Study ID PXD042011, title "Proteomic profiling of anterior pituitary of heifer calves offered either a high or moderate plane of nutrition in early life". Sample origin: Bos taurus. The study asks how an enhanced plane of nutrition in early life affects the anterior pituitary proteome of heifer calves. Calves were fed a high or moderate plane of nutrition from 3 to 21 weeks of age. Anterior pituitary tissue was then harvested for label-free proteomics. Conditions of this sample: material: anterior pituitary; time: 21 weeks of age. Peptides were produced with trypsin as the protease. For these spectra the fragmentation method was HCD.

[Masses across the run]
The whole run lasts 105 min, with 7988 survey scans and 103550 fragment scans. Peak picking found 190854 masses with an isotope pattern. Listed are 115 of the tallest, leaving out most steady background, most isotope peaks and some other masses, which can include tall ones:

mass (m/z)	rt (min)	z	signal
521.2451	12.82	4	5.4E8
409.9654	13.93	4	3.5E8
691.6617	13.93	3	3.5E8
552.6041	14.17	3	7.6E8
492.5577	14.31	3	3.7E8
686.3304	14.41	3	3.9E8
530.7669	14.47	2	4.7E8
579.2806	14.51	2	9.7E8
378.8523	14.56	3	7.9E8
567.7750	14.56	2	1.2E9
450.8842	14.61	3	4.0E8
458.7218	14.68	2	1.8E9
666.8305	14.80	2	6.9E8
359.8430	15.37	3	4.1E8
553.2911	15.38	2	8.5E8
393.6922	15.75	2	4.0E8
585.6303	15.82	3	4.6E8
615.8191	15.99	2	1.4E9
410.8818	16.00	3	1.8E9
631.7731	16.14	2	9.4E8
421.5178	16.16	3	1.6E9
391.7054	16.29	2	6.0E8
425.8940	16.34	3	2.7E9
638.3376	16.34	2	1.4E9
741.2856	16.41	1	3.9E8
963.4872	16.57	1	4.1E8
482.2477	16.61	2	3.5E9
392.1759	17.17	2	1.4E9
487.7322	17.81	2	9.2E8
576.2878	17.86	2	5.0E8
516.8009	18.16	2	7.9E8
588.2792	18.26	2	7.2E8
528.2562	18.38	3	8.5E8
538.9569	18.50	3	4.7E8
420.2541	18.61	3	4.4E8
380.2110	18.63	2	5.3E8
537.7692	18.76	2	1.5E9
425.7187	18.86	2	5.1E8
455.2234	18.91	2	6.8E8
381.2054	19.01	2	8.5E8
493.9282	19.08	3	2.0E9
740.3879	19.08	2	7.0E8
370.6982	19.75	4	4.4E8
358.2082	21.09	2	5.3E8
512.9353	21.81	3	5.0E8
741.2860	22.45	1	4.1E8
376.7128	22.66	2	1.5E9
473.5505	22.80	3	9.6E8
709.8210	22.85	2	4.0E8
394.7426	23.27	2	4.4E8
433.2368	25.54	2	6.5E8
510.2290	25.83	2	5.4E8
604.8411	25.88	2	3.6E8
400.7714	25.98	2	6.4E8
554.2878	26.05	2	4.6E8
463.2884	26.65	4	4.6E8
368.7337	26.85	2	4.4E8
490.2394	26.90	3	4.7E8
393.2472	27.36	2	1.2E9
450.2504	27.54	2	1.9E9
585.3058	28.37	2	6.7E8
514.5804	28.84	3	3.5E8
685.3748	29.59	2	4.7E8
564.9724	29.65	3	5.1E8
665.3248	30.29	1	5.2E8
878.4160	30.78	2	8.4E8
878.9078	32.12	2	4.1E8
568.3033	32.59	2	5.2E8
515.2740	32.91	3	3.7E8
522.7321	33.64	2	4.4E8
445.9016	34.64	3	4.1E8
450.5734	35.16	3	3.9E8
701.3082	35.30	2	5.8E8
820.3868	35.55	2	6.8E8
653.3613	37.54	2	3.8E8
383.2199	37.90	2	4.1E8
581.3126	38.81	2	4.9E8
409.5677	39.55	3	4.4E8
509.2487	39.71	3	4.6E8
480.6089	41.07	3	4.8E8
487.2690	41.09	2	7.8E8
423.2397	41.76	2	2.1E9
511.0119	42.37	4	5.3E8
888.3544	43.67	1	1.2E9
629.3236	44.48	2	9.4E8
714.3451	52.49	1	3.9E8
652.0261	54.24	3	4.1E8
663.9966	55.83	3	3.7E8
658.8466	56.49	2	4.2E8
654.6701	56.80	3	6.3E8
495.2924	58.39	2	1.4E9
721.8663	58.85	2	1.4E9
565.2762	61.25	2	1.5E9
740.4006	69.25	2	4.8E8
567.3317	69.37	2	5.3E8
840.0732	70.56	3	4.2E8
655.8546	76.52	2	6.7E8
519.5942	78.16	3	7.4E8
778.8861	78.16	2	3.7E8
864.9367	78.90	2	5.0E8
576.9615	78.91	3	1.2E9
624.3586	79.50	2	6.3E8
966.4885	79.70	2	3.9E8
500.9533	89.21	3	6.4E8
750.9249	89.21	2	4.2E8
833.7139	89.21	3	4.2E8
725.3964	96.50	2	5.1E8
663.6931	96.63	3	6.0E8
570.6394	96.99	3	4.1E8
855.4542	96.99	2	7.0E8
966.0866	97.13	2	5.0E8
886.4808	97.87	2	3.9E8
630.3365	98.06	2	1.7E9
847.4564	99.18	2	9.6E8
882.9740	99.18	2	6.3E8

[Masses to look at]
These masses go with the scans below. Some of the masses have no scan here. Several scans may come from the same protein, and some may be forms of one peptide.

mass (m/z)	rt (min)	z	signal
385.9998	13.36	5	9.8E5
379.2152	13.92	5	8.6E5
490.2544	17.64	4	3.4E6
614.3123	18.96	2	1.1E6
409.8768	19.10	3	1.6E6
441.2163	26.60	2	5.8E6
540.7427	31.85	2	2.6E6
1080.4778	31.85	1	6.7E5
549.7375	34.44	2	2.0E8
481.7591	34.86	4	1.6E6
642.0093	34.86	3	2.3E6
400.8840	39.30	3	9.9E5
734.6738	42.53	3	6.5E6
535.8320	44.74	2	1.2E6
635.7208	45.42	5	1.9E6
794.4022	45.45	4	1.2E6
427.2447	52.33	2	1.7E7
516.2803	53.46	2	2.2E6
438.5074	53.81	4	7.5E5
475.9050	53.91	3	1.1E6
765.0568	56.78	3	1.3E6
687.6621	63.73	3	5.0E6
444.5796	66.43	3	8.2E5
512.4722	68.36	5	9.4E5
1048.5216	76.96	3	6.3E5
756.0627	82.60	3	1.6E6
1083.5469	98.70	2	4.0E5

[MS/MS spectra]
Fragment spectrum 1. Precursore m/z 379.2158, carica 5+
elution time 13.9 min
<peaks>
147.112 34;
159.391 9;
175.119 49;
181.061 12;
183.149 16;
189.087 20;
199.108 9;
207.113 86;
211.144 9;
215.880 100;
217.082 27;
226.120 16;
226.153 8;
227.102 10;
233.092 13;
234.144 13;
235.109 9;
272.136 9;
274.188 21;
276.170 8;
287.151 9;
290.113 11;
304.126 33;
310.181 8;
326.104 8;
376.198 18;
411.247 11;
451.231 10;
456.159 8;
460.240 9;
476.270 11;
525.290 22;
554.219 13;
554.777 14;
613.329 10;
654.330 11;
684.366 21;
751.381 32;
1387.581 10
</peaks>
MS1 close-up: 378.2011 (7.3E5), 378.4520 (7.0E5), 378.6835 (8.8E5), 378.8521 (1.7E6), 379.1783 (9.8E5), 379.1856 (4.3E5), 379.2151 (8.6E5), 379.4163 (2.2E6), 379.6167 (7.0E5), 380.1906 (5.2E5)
Annotation:
175.119  y1
274.188  y2
411.247  y3
525.290  y4
654.330  y5
751.381  y6
376.198  y6++
226.153  b2
Top candidate: KPIKPQSSFKPENHVR
Reliability: 0.90
From: Proline rich coiled-coil 2C (PRRC2C, G3X6B2)

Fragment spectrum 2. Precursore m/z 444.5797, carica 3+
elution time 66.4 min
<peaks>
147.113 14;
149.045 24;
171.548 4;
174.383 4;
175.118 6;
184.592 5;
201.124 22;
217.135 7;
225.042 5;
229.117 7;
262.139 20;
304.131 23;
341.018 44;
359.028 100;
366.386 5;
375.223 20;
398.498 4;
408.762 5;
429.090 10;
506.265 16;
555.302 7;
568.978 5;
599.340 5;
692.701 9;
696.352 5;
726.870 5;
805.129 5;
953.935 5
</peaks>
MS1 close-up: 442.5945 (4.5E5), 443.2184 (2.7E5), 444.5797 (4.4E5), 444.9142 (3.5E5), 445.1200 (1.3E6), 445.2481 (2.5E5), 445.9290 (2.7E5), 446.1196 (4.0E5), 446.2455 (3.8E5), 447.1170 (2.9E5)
Annotation:
147.113  y1
262.139  y2
375.223  y3
506.265  y4
229.117  b2
599.340  b5
696.352  b6-NH3
201.124  a2
Top candidate: DLKLENLMLDK
Reliability: 0.65
Runners-up: DIKLENLMLDK (0.30)
Mass alone cannot separate the I and L versions.
From: RAC-alpha serine/threonine-protein kinase (AKT1, Q01314)

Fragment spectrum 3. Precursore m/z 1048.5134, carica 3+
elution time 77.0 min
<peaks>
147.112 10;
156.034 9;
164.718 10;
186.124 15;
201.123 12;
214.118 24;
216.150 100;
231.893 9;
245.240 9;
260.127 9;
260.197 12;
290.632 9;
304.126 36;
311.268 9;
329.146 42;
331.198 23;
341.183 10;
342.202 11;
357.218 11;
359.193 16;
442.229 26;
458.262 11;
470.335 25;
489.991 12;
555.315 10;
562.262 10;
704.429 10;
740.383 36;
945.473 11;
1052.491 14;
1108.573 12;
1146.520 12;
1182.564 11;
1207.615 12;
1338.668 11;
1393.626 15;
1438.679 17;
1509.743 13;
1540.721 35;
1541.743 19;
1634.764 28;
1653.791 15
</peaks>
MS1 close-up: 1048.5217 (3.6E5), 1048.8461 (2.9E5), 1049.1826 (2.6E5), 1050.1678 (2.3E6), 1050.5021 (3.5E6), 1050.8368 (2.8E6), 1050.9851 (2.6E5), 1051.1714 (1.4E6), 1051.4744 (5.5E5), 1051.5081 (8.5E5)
Annotation:
740.383  y6
1438.679  y12
1634.764  y14
260.127  b3
359.193  b4
458.262  b5
1509.743  b16
341.183  b4-H2O
331.198  a4
Top candidate: TTGVVLDSGDGVTHAVPVYEGFAMPHSIMR
Reliability: 0.60
From: Beta-centractin (ACTR1B, A4IFE3), if the peptide is right

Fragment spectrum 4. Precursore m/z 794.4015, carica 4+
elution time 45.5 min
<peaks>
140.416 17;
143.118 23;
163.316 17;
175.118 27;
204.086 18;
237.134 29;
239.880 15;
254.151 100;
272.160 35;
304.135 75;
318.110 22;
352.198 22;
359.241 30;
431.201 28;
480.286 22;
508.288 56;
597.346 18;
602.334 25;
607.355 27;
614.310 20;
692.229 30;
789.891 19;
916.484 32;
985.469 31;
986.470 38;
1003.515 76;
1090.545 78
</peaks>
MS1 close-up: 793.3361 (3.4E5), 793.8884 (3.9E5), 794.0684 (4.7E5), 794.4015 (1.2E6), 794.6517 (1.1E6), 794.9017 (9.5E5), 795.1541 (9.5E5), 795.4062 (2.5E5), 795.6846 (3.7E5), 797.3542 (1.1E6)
Annotation:
175.118  y1
359.241  y3
916.484  y9
1003.515  y10
1090.545  y11
614.310  y12++
272.160  b3
508.288  b5
607.355  b6
254.151  b3-H2O
789.891  precursor-H2O++++
237.134  internal-VH
Top candidate: ASLVHVGSRPHTEFPFGQHSSGSAVQDAIR
Reliability: 0.90
From: von Willebrand factor A domain-containing protein 1 (VWA1, A6QLN9)

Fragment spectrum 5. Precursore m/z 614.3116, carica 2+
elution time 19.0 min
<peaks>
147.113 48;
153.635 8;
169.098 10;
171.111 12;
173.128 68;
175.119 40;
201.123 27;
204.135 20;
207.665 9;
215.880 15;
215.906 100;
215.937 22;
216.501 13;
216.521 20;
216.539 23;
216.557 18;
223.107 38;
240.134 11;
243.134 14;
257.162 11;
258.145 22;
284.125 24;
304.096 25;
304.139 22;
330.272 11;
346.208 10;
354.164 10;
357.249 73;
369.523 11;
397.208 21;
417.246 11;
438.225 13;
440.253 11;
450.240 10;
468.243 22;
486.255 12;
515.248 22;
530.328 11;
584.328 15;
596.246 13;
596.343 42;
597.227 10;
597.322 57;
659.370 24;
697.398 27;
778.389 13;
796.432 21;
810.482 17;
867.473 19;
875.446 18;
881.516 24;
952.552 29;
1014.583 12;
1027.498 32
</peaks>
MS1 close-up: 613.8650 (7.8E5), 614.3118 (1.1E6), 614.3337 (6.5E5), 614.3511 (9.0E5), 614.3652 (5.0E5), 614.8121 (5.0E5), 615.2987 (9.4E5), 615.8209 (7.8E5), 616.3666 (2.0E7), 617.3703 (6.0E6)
Annotation:
175.119  y1
530.328  y4
659.370  y5
796.432  y6
867.473  y7
1027.498  y8
201.123  b2
173.128  a2
Top candidate: TVC(+57.02)AHEELLR
Reliability: 0.99
From: Microfibril associated protein 2 (MFAP2, A0ABI0P6J0)

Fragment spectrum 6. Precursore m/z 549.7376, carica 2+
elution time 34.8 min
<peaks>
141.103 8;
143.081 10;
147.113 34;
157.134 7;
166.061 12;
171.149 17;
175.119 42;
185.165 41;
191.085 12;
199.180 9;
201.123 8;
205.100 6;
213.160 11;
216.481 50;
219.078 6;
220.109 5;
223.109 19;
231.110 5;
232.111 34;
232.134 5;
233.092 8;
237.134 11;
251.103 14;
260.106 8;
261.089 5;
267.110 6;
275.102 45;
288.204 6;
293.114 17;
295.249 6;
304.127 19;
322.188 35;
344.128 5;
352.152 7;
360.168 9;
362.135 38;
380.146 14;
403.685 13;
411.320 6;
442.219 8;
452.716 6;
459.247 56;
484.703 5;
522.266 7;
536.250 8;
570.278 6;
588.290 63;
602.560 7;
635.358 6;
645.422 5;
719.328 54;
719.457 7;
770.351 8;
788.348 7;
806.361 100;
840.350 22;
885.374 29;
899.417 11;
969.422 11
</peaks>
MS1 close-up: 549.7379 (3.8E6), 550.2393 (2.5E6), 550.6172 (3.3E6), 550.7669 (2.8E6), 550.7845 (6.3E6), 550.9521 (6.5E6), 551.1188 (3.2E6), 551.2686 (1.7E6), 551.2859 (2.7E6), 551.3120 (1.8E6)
Annotation:
147.113  y1
719.328  y5
360.168  y5++
251.103  b2
380.146  b3
233.092  b2-H2O
362.135  b3-H2O
223.109  a2
352.152  a3
Top candidate: SYEC(+57.02)FQHK
Reliability: 0.65
From: non-specific serine/threonine protein kinase (HIPK1, A0AAA9TGU1), if the peptide is right

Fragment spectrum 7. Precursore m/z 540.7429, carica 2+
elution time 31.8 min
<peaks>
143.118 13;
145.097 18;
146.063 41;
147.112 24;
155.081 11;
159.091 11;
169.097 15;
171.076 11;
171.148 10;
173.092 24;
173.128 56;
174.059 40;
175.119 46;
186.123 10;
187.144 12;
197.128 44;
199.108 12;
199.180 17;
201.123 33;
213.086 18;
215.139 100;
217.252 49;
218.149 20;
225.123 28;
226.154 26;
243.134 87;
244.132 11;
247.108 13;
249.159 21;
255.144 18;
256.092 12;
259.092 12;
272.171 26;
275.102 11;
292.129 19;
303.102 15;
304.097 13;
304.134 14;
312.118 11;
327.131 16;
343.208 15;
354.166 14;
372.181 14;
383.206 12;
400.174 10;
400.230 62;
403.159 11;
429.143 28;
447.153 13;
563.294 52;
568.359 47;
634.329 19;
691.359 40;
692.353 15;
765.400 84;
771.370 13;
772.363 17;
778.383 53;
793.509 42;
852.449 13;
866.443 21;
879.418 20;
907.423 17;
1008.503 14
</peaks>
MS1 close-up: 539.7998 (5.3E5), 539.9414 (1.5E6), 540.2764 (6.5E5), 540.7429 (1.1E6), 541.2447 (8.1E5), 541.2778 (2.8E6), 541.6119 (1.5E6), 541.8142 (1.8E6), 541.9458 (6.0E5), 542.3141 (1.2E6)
Annotation:
175.119  y1
272.171  y2
343.208  y3
400.230  y4
563.294  y5
634.329  y6
691.359  y7
778.383  y8
907.423  y9
174.059  b1
303.102  b2
447.153  b4
255.144  y2-NH3
383.206  y4-NH3
429.143  b4-H2O
146.063  a1
275.102  a2
292.129  internal-GAY
Top candidate: (+42.01)-MESGAYGAPR
Reliability: 0.99
From: Synaptogyrin-2 (SYNGR2, A7E3W5)

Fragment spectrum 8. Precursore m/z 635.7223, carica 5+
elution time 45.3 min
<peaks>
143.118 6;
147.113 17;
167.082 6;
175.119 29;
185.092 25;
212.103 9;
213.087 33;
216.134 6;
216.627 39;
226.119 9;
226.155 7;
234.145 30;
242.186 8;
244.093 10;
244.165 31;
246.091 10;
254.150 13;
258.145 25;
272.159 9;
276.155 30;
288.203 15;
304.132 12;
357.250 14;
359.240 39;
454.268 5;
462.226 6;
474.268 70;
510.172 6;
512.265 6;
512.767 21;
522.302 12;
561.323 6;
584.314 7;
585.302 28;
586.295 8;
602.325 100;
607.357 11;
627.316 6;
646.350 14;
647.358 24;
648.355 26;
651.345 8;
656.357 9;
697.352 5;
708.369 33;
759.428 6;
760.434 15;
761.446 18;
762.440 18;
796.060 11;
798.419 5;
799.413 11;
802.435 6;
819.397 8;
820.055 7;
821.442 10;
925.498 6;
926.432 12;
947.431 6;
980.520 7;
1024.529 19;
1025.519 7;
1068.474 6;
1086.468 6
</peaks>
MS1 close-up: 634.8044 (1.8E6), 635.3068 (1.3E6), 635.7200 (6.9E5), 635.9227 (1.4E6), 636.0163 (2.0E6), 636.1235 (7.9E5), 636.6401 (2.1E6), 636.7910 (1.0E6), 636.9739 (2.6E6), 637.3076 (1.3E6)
Same neutral mass as scan 4, in a different charge state and at about the same time. The peaks in common include scan 4's b3, b6, y1 and y3.
Annotation:
175.119  y1
288.203  y2
359.240  y3
474.268  y4
602.325  y5
272.159  b3
607.357  b6
584.314  y5-H2O
585.302  y5-NH3
254.150  b3-H2O
799.413  b15-H2O++
244.165  a3
258.145  internal-SAV
Top candidate: ASLVHVGSRPHTEFPFGQHSSGSAVQDAIR
Reliability: 0.60
From: von Willebrand factor A domain-containing protein 1 (VWA1, A6QLN9), if the peptide is right

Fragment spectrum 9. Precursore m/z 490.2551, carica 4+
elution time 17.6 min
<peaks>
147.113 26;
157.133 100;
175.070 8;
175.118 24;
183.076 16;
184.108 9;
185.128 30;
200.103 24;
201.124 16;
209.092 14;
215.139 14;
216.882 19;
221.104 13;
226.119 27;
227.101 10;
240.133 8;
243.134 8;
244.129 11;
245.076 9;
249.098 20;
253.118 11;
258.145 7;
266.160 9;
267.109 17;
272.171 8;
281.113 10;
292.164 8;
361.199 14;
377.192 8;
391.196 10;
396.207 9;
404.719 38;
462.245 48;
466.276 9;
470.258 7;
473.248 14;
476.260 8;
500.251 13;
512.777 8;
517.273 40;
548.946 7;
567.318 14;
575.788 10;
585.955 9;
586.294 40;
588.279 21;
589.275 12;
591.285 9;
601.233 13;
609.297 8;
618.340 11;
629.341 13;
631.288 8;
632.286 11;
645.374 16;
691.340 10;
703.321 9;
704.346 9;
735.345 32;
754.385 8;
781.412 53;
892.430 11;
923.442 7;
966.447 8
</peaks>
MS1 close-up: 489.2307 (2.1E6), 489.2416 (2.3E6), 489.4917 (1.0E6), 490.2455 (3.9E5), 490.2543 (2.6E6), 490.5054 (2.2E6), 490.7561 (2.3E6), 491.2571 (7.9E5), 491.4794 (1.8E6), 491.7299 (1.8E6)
Annotation:
147.113  y1
517.273  y4
645.374  y5
404.719  y6++
923.442  y7
754.385  y12++
548.946  y13+++
185.128  b2
226.119  b4++
575.788  b10++
258.145  y2-NH3
500.251  y4-NH3
396.207  y6-NH3++
632.286  y10-NH3++
157.133  a2
Top candidate: ALEHKVDLEDYKNQQK
Reliability: 0.99
From: Fibrinogen alpha chain (FGA, P02672)

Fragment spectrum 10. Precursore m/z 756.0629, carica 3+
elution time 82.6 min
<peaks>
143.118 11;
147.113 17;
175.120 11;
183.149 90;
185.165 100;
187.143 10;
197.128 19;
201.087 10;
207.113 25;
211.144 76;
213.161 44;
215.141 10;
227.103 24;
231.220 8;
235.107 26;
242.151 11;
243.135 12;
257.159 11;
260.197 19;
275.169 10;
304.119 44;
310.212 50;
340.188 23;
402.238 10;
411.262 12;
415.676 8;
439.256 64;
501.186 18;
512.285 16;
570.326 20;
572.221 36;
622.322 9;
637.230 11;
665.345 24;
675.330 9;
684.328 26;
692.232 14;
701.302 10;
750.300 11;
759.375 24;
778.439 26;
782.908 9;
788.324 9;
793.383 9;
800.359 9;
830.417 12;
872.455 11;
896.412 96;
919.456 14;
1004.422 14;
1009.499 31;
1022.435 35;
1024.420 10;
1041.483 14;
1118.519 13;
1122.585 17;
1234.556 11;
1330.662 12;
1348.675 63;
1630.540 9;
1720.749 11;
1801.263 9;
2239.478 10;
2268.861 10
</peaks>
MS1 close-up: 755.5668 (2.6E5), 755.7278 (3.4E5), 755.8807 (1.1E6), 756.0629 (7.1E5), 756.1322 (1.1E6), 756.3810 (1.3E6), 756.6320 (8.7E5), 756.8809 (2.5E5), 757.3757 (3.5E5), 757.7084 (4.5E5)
Annotation:
147.113  y1
275.169  y2
622.322  y5
759.375  y6
872.455  y7
1122.585  y9
782.908  y13++
919.456  y15++
213.161  b2
257.159  y2-H2O
684.328  b6-NH3
185.165  a2
Top candidate: LVNTC(+57.02)LAEELLHIHAFEQK at M+1
Reliability: 0.99
From: BolA-like protein 2 (BOLA2B, A0ABI0NYX0)

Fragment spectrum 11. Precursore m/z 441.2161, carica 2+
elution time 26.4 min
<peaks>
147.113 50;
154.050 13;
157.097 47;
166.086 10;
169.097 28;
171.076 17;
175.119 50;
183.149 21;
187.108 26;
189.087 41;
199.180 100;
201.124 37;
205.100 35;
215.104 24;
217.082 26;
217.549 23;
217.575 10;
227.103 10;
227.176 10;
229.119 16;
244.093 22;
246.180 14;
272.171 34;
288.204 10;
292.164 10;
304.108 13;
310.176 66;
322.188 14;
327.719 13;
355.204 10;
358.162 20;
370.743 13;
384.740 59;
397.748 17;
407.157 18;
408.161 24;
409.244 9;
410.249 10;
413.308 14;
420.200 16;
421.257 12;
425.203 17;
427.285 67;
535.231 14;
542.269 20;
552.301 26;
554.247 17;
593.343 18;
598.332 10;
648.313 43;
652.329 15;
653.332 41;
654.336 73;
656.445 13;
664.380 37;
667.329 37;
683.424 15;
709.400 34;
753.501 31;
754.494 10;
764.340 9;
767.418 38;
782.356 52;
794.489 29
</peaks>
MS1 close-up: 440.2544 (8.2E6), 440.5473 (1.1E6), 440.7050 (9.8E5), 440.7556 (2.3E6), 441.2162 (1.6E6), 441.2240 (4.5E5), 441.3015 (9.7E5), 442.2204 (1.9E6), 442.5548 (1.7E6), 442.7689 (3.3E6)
Annotation:
147.113  y1
310.176  y2
425.203  y3
554.247  y4
667.329  y5
782.356  y6
215.104  b2
292.164  y2-H2O
764.340  y6-H2O
187.108  a2
Top candidate: VDLEDYK
Reliability: 0.99
From: Fibrinogen alpha chain (FGA, P02672)

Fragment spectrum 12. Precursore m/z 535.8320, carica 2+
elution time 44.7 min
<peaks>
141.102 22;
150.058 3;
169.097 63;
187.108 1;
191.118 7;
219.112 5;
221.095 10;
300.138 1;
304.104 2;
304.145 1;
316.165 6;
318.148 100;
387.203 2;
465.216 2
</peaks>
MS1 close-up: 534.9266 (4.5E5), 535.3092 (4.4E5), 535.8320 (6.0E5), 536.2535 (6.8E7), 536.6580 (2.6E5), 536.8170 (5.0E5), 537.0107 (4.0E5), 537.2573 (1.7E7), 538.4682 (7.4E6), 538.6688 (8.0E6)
Annotation:
387.203  b3
Top candidate: ERTTIILPK
Reliability: 0.60
From: DNA-directed RNA polymerase III subunit RPC7-like (POLR3GL, Q1RMR0), if the peptide is right

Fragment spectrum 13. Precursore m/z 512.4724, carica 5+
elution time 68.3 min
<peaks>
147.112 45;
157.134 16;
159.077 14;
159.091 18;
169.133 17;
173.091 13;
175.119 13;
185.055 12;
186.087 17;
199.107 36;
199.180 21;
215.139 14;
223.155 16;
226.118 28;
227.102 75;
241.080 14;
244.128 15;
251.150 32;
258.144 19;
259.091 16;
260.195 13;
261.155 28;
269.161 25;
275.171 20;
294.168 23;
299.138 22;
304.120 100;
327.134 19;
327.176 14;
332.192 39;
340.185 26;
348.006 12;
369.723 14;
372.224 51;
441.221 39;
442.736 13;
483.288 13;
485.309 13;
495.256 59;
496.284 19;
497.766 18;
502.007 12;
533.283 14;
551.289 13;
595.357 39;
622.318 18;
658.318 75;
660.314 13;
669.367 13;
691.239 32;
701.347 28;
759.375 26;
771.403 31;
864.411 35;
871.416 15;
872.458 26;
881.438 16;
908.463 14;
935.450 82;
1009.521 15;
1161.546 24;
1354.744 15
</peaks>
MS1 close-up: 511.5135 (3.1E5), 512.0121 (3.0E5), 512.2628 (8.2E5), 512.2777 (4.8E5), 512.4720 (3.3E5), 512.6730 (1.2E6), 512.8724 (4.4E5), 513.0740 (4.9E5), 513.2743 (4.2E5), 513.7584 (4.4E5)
Annotation:
147.112  y1
275.171  y2
551.289  y4
622.318  y5
759.375  y6
872.458  y7
1009.521  y8
294.168  b2
881.438  b7
441.221  b7++
497.766  b8++
533.283  b9++
258.144  y2-NH3
864.411  b7-NH3
Top candidate: HRLVNTC(+57.02)LAEELLHIHAFEQK
Reliability: 0.99
From: BolA-like protein 2 (BOLA2B, A0ABI0NYX0)

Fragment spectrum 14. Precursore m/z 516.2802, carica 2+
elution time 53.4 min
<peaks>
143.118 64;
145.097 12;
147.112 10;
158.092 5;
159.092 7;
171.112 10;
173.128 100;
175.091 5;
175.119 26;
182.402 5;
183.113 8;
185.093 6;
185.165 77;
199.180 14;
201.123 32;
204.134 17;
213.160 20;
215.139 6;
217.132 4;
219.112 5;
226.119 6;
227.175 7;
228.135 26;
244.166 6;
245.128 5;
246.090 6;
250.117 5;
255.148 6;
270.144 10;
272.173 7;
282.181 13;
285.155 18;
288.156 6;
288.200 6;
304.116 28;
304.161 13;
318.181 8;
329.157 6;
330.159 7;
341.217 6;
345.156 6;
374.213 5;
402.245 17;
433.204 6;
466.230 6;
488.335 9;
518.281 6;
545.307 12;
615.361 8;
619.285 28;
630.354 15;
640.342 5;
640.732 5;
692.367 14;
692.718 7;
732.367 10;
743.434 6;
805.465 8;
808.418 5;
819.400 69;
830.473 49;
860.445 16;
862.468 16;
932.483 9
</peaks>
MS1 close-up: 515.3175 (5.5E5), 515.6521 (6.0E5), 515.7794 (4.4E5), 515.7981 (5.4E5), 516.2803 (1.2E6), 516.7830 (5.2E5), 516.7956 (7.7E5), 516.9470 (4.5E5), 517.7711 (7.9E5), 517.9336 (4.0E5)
Annotation:
175.119  y1
304.161  y2
433.204  y3
619.285  y4
732.367  y5
819.400  y6
932.483  y7
213.160  b2
158.092  y1-NH3
282.181  b3-H2O
185.165  a2
159.092  imm W
Top candidate: VLSIWEER
Reliability: 0.99
From: Regulation of nuclear pre-mRNA domain-containing protein 1A (RPRD1A, Q0P5J9)
Looks chimeric with: TVSLLDGGLR, charge 2, m/z 515.80; its peaks: b2 201.123, b3 288.156, y4 402.245, y6 630.354, y8 830.473

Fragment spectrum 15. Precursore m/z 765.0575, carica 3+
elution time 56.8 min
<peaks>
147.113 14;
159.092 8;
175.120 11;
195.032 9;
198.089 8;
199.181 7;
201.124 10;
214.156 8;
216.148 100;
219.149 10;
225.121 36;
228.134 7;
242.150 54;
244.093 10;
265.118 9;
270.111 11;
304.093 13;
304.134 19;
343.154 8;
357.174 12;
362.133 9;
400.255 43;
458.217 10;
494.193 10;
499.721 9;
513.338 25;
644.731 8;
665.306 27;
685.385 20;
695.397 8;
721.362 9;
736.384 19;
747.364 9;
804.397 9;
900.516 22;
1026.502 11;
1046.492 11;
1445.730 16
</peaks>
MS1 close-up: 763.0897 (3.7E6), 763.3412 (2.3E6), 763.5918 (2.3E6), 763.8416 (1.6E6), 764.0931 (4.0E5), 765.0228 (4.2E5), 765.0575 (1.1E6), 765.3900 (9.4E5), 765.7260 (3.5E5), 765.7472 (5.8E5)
Annotation:
147.113  y1
400.255  y4
513.338  y5
685.385  y7
900.516  y9
1445.730  y14
1026.502  y19++
242.150  b2
357.174  b3
458.217  b4
225.121  b2-NH3
1046.492  b9-H2O
214.156  a2
201.124  internal-IS
228.134  internal-NL
244.093  internal-QD
265.118  internal-TY
Top candidate: LQDTYNLDTDTISKGDLPGVK
Reliability: 0.90
From: Prolyl 4-hydroxylase subunit alpha-1 (P4HA1, Q1RMU3)

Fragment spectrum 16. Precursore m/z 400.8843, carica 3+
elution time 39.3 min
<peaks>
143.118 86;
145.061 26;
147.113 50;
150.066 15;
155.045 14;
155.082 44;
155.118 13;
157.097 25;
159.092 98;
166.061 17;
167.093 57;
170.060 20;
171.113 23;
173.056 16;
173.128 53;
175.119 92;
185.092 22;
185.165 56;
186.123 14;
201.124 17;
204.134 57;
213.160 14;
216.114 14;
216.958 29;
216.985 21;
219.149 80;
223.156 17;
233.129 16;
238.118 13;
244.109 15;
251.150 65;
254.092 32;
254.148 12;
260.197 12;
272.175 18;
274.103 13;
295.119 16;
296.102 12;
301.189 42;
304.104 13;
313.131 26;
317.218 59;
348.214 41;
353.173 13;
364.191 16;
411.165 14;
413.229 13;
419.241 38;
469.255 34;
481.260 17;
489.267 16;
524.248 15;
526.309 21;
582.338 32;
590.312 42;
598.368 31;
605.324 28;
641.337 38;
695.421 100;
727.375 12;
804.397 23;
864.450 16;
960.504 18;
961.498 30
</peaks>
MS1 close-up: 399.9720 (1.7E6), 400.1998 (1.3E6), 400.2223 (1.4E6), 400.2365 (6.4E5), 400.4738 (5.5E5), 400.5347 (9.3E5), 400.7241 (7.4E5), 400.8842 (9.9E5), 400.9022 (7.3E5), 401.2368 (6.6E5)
Annotation:
175.119  y1
413.229  y3
526.309  y4
641.337  y5
804.397  y6
213.160  b2
185.165  a2
Top candidate: VLSPYDLTHR
Reliability: 0.90
From: Large ribosomal subunit protein uL16m (MRPL16, Q3T0J3)

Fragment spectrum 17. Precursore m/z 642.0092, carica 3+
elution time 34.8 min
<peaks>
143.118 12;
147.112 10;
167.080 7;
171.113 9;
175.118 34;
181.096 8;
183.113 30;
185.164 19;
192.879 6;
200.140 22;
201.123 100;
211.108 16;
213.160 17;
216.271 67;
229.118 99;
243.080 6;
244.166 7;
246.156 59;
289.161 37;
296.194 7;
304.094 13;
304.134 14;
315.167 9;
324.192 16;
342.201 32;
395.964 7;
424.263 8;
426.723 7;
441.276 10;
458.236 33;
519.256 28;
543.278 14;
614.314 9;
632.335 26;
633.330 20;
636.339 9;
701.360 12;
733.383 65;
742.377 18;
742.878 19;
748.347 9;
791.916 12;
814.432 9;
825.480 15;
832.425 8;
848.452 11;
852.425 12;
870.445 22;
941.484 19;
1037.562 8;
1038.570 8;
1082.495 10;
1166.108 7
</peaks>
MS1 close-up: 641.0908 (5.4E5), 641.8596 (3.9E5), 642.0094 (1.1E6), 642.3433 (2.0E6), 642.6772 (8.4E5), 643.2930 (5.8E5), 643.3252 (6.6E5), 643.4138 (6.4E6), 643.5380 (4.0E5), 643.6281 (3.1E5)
Annotation:
175.118  y1
289.161  y2
519.256  y4
632.335  y5
733.383  y6
870.445  y7
941.484  y8
742.377  y13++
791.916  y14++
848.452  y15++
229.118  b2
342.201  b3
441.276  b4
852.425  y7-H2O
426.723  y7-H2O++
211.108  b2-H2O
324.192  b3-H2O
1037.562  b10-NH3
201.123  a2
636.339  precursor-NH3+++
143.118  internal-VA-CO
171.113  internal-VA
185.164  internal-VI-CO
200.140  internal-AK
213.160  internal-VI
315.167  internal-AKD
742.878  y13++ iso1
1038.570  b10-NH3 iso1
Top candidate: EVIVAKDEVAHTLTENR
Reliability: 0.99
From: RAC-alpha serine/threonine-protein kinase (AKT1, Q01314)

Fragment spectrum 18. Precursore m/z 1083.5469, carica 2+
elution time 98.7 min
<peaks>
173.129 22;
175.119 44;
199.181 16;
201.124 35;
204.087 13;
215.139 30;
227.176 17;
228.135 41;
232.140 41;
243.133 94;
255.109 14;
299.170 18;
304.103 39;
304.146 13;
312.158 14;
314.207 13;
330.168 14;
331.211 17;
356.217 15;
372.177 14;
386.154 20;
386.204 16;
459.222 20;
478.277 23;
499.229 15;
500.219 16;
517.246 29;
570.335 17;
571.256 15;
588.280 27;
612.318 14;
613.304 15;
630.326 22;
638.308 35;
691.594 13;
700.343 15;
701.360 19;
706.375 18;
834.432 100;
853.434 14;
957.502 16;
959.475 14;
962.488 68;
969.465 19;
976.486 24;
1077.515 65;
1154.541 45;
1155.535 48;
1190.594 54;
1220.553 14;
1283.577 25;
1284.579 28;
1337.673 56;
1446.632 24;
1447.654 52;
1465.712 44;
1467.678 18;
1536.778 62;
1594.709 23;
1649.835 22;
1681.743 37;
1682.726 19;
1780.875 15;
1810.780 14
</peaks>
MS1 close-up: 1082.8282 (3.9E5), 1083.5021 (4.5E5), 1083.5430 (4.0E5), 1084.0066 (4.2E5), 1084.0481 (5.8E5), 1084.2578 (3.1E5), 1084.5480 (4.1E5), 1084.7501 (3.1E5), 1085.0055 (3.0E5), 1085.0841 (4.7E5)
Annotation:
175.119  y1
232.140  y2
331.211  y3
478.277  y4
638.308  y5
834.432  y7
962.488  y8
1077.515  y9
1190.594  y10
1337.673  y11
1465.712  y12
1536.778  y13
1649.835  y14
1780.875  y15
228.135  b2
299.170  b3
386.204  b4
517.246  b5
630.326  b6
701.360  b7
976.486  b9
499.229  b5-H2O
500.219  b5-NH3
612.318  b6-H2O
613.304  b6-NH3
959.475  b9-NH3
Top candidate: INASMLAQFIDQPVC(+57.02)FVGR
Reliability: 0.99
From: Replication protein A 14 kDa subunit (RPA3, Q3SZ11)
Looks chimeric with: IEIESFYEGEDFSETLTR, charge 2, m/z 1083.00; its peaks: b2 243.133, b3 356.217, y6 706.375, y11 1283.577, y12 1446.632

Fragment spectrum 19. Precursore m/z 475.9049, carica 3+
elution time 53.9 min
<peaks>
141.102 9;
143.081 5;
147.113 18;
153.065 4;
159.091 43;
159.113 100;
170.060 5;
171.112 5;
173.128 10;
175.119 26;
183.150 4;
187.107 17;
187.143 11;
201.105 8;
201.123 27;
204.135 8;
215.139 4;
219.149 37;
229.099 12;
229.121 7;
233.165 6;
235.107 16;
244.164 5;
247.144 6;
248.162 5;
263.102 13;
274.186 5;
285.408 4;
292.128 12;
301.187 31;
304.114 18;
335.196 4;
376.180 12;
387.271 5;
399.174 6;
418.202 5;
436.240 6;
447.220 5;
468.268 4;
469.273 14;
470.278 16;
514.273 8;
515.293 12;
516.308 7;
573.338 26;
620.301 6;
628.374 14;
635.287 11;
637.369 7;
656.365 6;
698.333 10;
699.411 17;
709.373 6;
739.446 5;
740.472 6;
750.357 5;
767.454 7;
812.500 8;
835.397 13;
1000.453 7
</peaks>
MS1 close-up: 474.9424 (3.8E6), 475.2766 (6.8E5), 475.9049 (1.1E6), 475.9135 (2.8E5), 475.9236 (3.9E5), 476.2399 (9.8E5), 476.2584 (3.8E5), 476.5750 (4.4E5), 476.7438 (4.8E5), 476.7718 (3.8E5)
Annotation:
147.113  y1
248.162  y2
335.196  y3
436.240  y4
698.333  y6
835.397  y7
418.202  y7++
620.301  y11++
187.107  b2
159.113  a2
292.128  internal-SGF
304.114  internal-DTS
Top candidate: SVSGFLHFDTSTK
Reliability: 0.99
From: Nucleoporin 205 (NUP205, A0A3Q1N4S4)

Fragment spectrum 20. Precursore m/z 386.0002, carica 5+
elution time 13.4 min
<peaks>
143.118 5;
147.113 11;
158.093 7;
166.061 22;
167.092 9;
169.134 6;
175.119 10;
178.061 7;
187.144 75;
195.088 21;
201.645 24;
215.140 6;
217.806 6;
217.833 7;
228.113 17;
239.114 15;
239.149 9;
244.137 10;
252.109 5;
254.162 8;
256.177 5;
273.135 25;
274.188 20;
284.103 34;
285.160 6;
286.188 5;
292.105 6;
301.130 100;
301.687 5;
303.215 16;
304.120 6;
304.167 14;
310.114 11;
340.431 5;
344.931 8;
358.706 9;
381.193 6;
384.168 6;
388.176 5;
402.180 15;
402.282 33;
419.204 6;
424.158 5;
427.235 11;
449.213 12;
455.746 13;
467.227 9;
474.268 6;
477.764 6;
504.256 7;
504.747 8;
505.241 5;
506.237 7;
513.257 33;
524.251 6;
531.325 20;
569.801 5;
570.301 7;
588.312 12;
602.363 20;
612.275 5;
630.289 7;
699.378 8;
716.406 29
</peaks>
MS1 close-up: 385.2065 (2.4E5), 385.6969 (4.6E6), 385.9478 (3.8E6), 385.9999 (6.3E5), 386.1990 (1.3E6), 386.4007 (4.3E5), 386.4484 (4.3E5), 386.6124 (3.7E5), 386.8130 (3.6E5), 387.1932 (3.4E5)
Annotation:
175.119  y1
304.167  y2
477.764  y9++
254.162  b2
158.093  y1-NH3
Top candidate: RPHDSLHEPAAPSRAER
Reliability: 0.90
From: Ankyrin repeat and SAM domain-containing protein 1A (ANKS1A, A0A3Q1MSQ6)
Looks chimeric with: YHTINGHNAEVRK, charge 4, m/z 385.45; its peaks: y1 147.113, b2 301.130, y2 303.215, b3 402.180, y3 402.282, y4 531.325, y5 602.363, y6 716.406

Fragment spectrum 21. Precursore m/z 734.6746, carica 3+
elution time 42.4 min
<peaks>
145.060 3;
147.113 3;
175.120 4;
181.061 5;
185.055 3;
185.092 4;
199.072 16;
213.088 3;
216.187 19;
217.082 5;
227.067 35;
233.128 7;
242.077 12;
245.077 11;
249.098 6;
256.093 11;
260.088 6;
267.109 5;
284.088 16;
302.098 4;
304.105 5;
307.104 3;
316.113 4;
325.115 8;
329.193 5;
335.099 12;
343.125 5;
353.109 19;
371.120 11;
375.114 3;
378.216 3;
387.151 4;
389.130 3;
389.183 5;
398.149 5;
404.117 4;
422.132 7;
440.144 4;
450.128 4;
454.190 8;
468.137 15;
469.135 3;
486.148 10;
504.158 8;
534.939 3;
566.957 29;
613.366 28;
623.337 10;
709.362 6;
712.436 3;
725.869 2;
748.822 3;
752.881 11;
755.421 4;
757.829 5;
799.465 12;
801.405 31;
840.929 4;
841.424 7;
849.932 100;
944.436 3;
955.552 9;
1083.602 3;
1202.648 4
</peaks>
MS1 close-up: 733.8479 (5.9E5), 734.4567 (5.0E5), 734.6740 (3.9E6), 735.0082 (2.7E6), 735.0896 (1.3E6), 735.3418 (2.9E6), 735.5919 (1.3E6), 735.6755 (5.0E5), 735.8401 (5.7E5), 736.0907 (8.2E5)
Annotation:
175.120  y1
329.193  y3
755.421  y8
378.216  y8++
623.337  y12++
709.362  y14++
752.881  y15++
801.405  y16++
849.932  y17++
245.077  b2
302.098  b3
389.130  b4
504.158  b5
840.929  y17-H2O++
841.424  y17-NH3++
227.067  b2-H2O
284.088  b3-H2O
371.120  b4-H2O
486.148  b5-H2O
217.082  a2
145.060  internal-GS
185.092  internal-PS
213.088  internal-DP
242.077  internal-DGS-H2O
260.088  internal-DGS
375.114  internal-DGSD
454.190  internal-PPSGD
Top candidate: EDGSDPPSGDFLTEGGGVRGPR
Reliability: 0.99
From: Fibrinogen alpha chain (FGA, P02672)

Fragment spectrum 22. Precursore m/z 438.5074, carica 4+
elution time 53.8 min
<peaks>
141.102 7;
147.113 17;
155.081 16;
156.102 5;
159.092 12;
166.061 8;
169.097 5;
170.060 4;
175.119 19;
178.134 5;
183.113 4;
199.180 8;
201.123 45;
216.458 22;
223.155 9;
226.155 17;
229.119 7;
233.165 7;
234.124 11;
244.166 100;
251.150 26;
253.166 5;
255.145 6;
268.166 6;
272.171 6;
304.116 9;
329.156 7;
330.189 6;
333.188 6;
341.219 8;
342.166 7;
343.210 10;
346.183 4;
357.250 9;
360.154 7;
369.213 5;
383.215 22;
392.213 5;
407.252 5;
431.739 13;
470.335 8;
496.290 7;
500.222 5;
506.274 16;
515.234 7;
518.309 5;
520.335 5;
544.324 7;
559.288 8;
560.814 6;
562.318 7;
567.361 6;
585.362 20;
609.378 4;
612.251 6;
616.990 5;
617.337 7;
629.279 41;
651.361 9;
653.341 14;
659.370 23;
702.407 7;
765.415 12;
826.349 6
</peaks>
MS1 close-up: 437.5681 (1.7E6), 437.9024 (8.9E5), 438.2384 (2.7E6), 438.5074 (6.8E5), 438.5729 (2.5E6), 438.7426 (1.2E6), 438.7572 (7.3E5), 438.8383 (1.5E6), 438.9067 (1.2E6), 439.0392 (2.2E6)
Annotation:
175.119  y1
651.361  y5
496.290  y8++
560.814  y9++
702.407  y12++
251.150  b2
518.309  b5
330.189  b3-H2O
659.370  b12-NH3++
223.155  a2
Top candidate: LHPGLLEALRPHLER
Reliability: 0.99
From: Torsin-3A (TOR3A, F6R1P1)
Looks chimeric with: GRDWNVDLIPK, charge 3, m/z 438.24; its peaks: y1 147.113, y2 244.166, b3 329.156, y3 357.250, y4 470.335, b4 515.234, y5 585.362, b5 629.279

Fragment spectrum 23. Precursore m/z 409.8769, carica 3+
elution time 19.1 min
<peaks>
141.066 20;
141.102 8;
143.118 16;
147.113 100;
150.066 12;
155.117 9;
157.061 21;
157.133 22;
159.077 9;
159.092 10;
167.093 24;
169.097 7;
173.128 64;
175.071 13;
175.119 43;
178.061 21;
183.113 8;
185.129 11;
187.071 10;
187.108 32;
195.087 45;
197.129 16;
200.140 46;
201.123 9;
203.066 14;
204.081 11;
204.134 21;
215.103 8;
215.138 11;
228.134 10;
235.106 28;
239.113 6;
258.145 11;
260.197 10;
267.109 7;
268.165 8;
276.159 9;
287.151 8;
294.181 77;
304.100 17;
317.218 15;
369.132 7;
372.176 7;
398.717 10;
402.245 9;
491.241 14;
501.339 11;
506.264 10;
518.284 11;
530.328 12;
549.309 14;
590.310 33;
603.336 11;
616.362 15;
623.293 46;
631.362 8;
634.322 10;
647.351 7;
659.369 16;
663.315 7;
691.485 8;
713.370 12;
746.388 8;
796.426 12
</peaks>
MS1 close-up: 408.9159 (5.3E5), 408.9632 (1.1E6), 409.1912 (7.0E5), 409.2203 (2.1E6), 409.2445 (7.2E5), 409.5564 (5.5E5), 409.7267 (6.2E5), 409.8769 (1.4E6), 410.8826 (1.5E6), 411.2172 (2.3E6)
The same neutral mass as scan 5, at another charge and at about the same time. The peaks in common include that scan's b2, y1, y4, y5 and y6.
Annotation:
175.119  y1
530.328  y4
659.369  y5
796.426  y6
398.717  y6++
201.123  b2
183.113  b2-H2O
173.128  a2
Top candidate: TVC(+57.02)AHEELLR
Reliability: 0.99
From: Microfibril associated protein 2 (MFAP2, A0ABI0P6J0)

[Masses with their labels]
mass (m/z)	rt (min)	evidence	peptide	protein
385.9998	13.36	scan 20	RPHDSLHEPAAPSRAER	ANKS1A
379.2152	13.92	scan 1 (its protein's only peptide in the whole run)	KPIKPQSSFKPENHVR	PRRC2C (rests on one peptide)
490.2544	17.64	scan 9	ALEHKVDLEDYKNQQK	FGA
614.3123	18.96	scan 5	TVC(+57.02)AHEELLR	MFAP2
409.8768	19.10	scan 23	TVC(+57.02)AHEELLR	MFAP2
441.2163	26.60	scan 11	VDLEDYK	FGA
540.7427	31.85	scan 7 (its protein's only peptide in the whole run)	(+42.01)-MESGAYGAPR	SYNGR2 (rests on one peptide)
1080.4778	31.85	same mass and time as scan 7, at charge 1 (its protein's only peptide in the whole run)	(+42.01)-MESGAYGAPR	SYNGR2 (rests on one peptide)
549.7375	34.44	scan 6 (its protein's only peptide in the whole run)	SYEC(+57.02)FQHK (uncertain)	HIPK1, if the peptide is right (rests on one peptide)
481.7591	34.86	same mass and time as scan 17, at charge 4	EVIVAKDEVAHTLTENR	AKT1
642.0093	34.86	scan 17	EVIVAKDEVAHTLTENR	AKT1
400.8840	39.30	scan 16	VLSPYDLTHR	MRPL16
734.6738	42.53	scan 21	EDGSDPPSGDFLTEGGGVRGPR	FGA
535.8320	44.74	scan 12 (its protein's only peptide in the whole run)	ERTTIILPK (uncertain)	POLR3GL, if the peptide is right (rests on one peptide)
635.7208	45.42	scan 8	ASLVHVGSRPHTEFPFGQHSSGSAVQDAIR (uncertain)	VWA1, if the peptide is right
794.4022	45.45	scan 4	ASLVHVGSRPHTEFPFGQHSSGSAVQDAIR	VWA1
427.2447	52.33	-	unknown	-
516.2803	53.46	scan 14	VLSIWEER	RPRD1A
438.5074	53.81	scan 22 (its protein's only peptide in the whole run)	LHPGLLEALRPHLER	TOR3A (rests on one peptide)
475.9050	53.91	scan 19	SVSGFLHFDTSTK	NUP205
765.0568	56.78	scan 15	LQDTYNLDTDTISKGDLPGVK	P4HA1
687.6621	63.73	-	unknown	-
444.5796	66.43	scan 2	DLKLENLMLDK (I or L uncertain)	AKT1
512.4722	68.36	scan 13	HRLVNTC(+57.02)LAEELLHIHAFEQK	BOLA2B
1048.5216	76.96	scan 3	TTGVVLDSGDGVTHAVPVYEGFAMPHSIMR (uncertain)	ACTR1B, if the peptide is right
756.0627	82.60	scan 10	LVNTC(+57.02)LAEELLHIHAFEQK at M+1	BOLA2B
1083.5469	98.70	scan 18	INASMLAQFIDQPVC(+57.02)FVGR	RPA3

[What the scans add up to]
- Scans 2 and 17: 2 peptides of RAC-alpha serine/threonine-protein kinase (AKT1, Q01314). These scans cover residues 184-200 and 274-284 of its 480 residues.
- Scans 9, 11 and 21: 3 peptides of Fibrinogen alpha chain (FGA, P02672). These scans cover residues 20-41 and 190-205 of its 615 residues.
- Scans 10 and 13: 2 peptides of BolA-like protein 2 (BOLA2B, A0ABI0NYX0). These scans cover residues 53-73 of its 86 residues.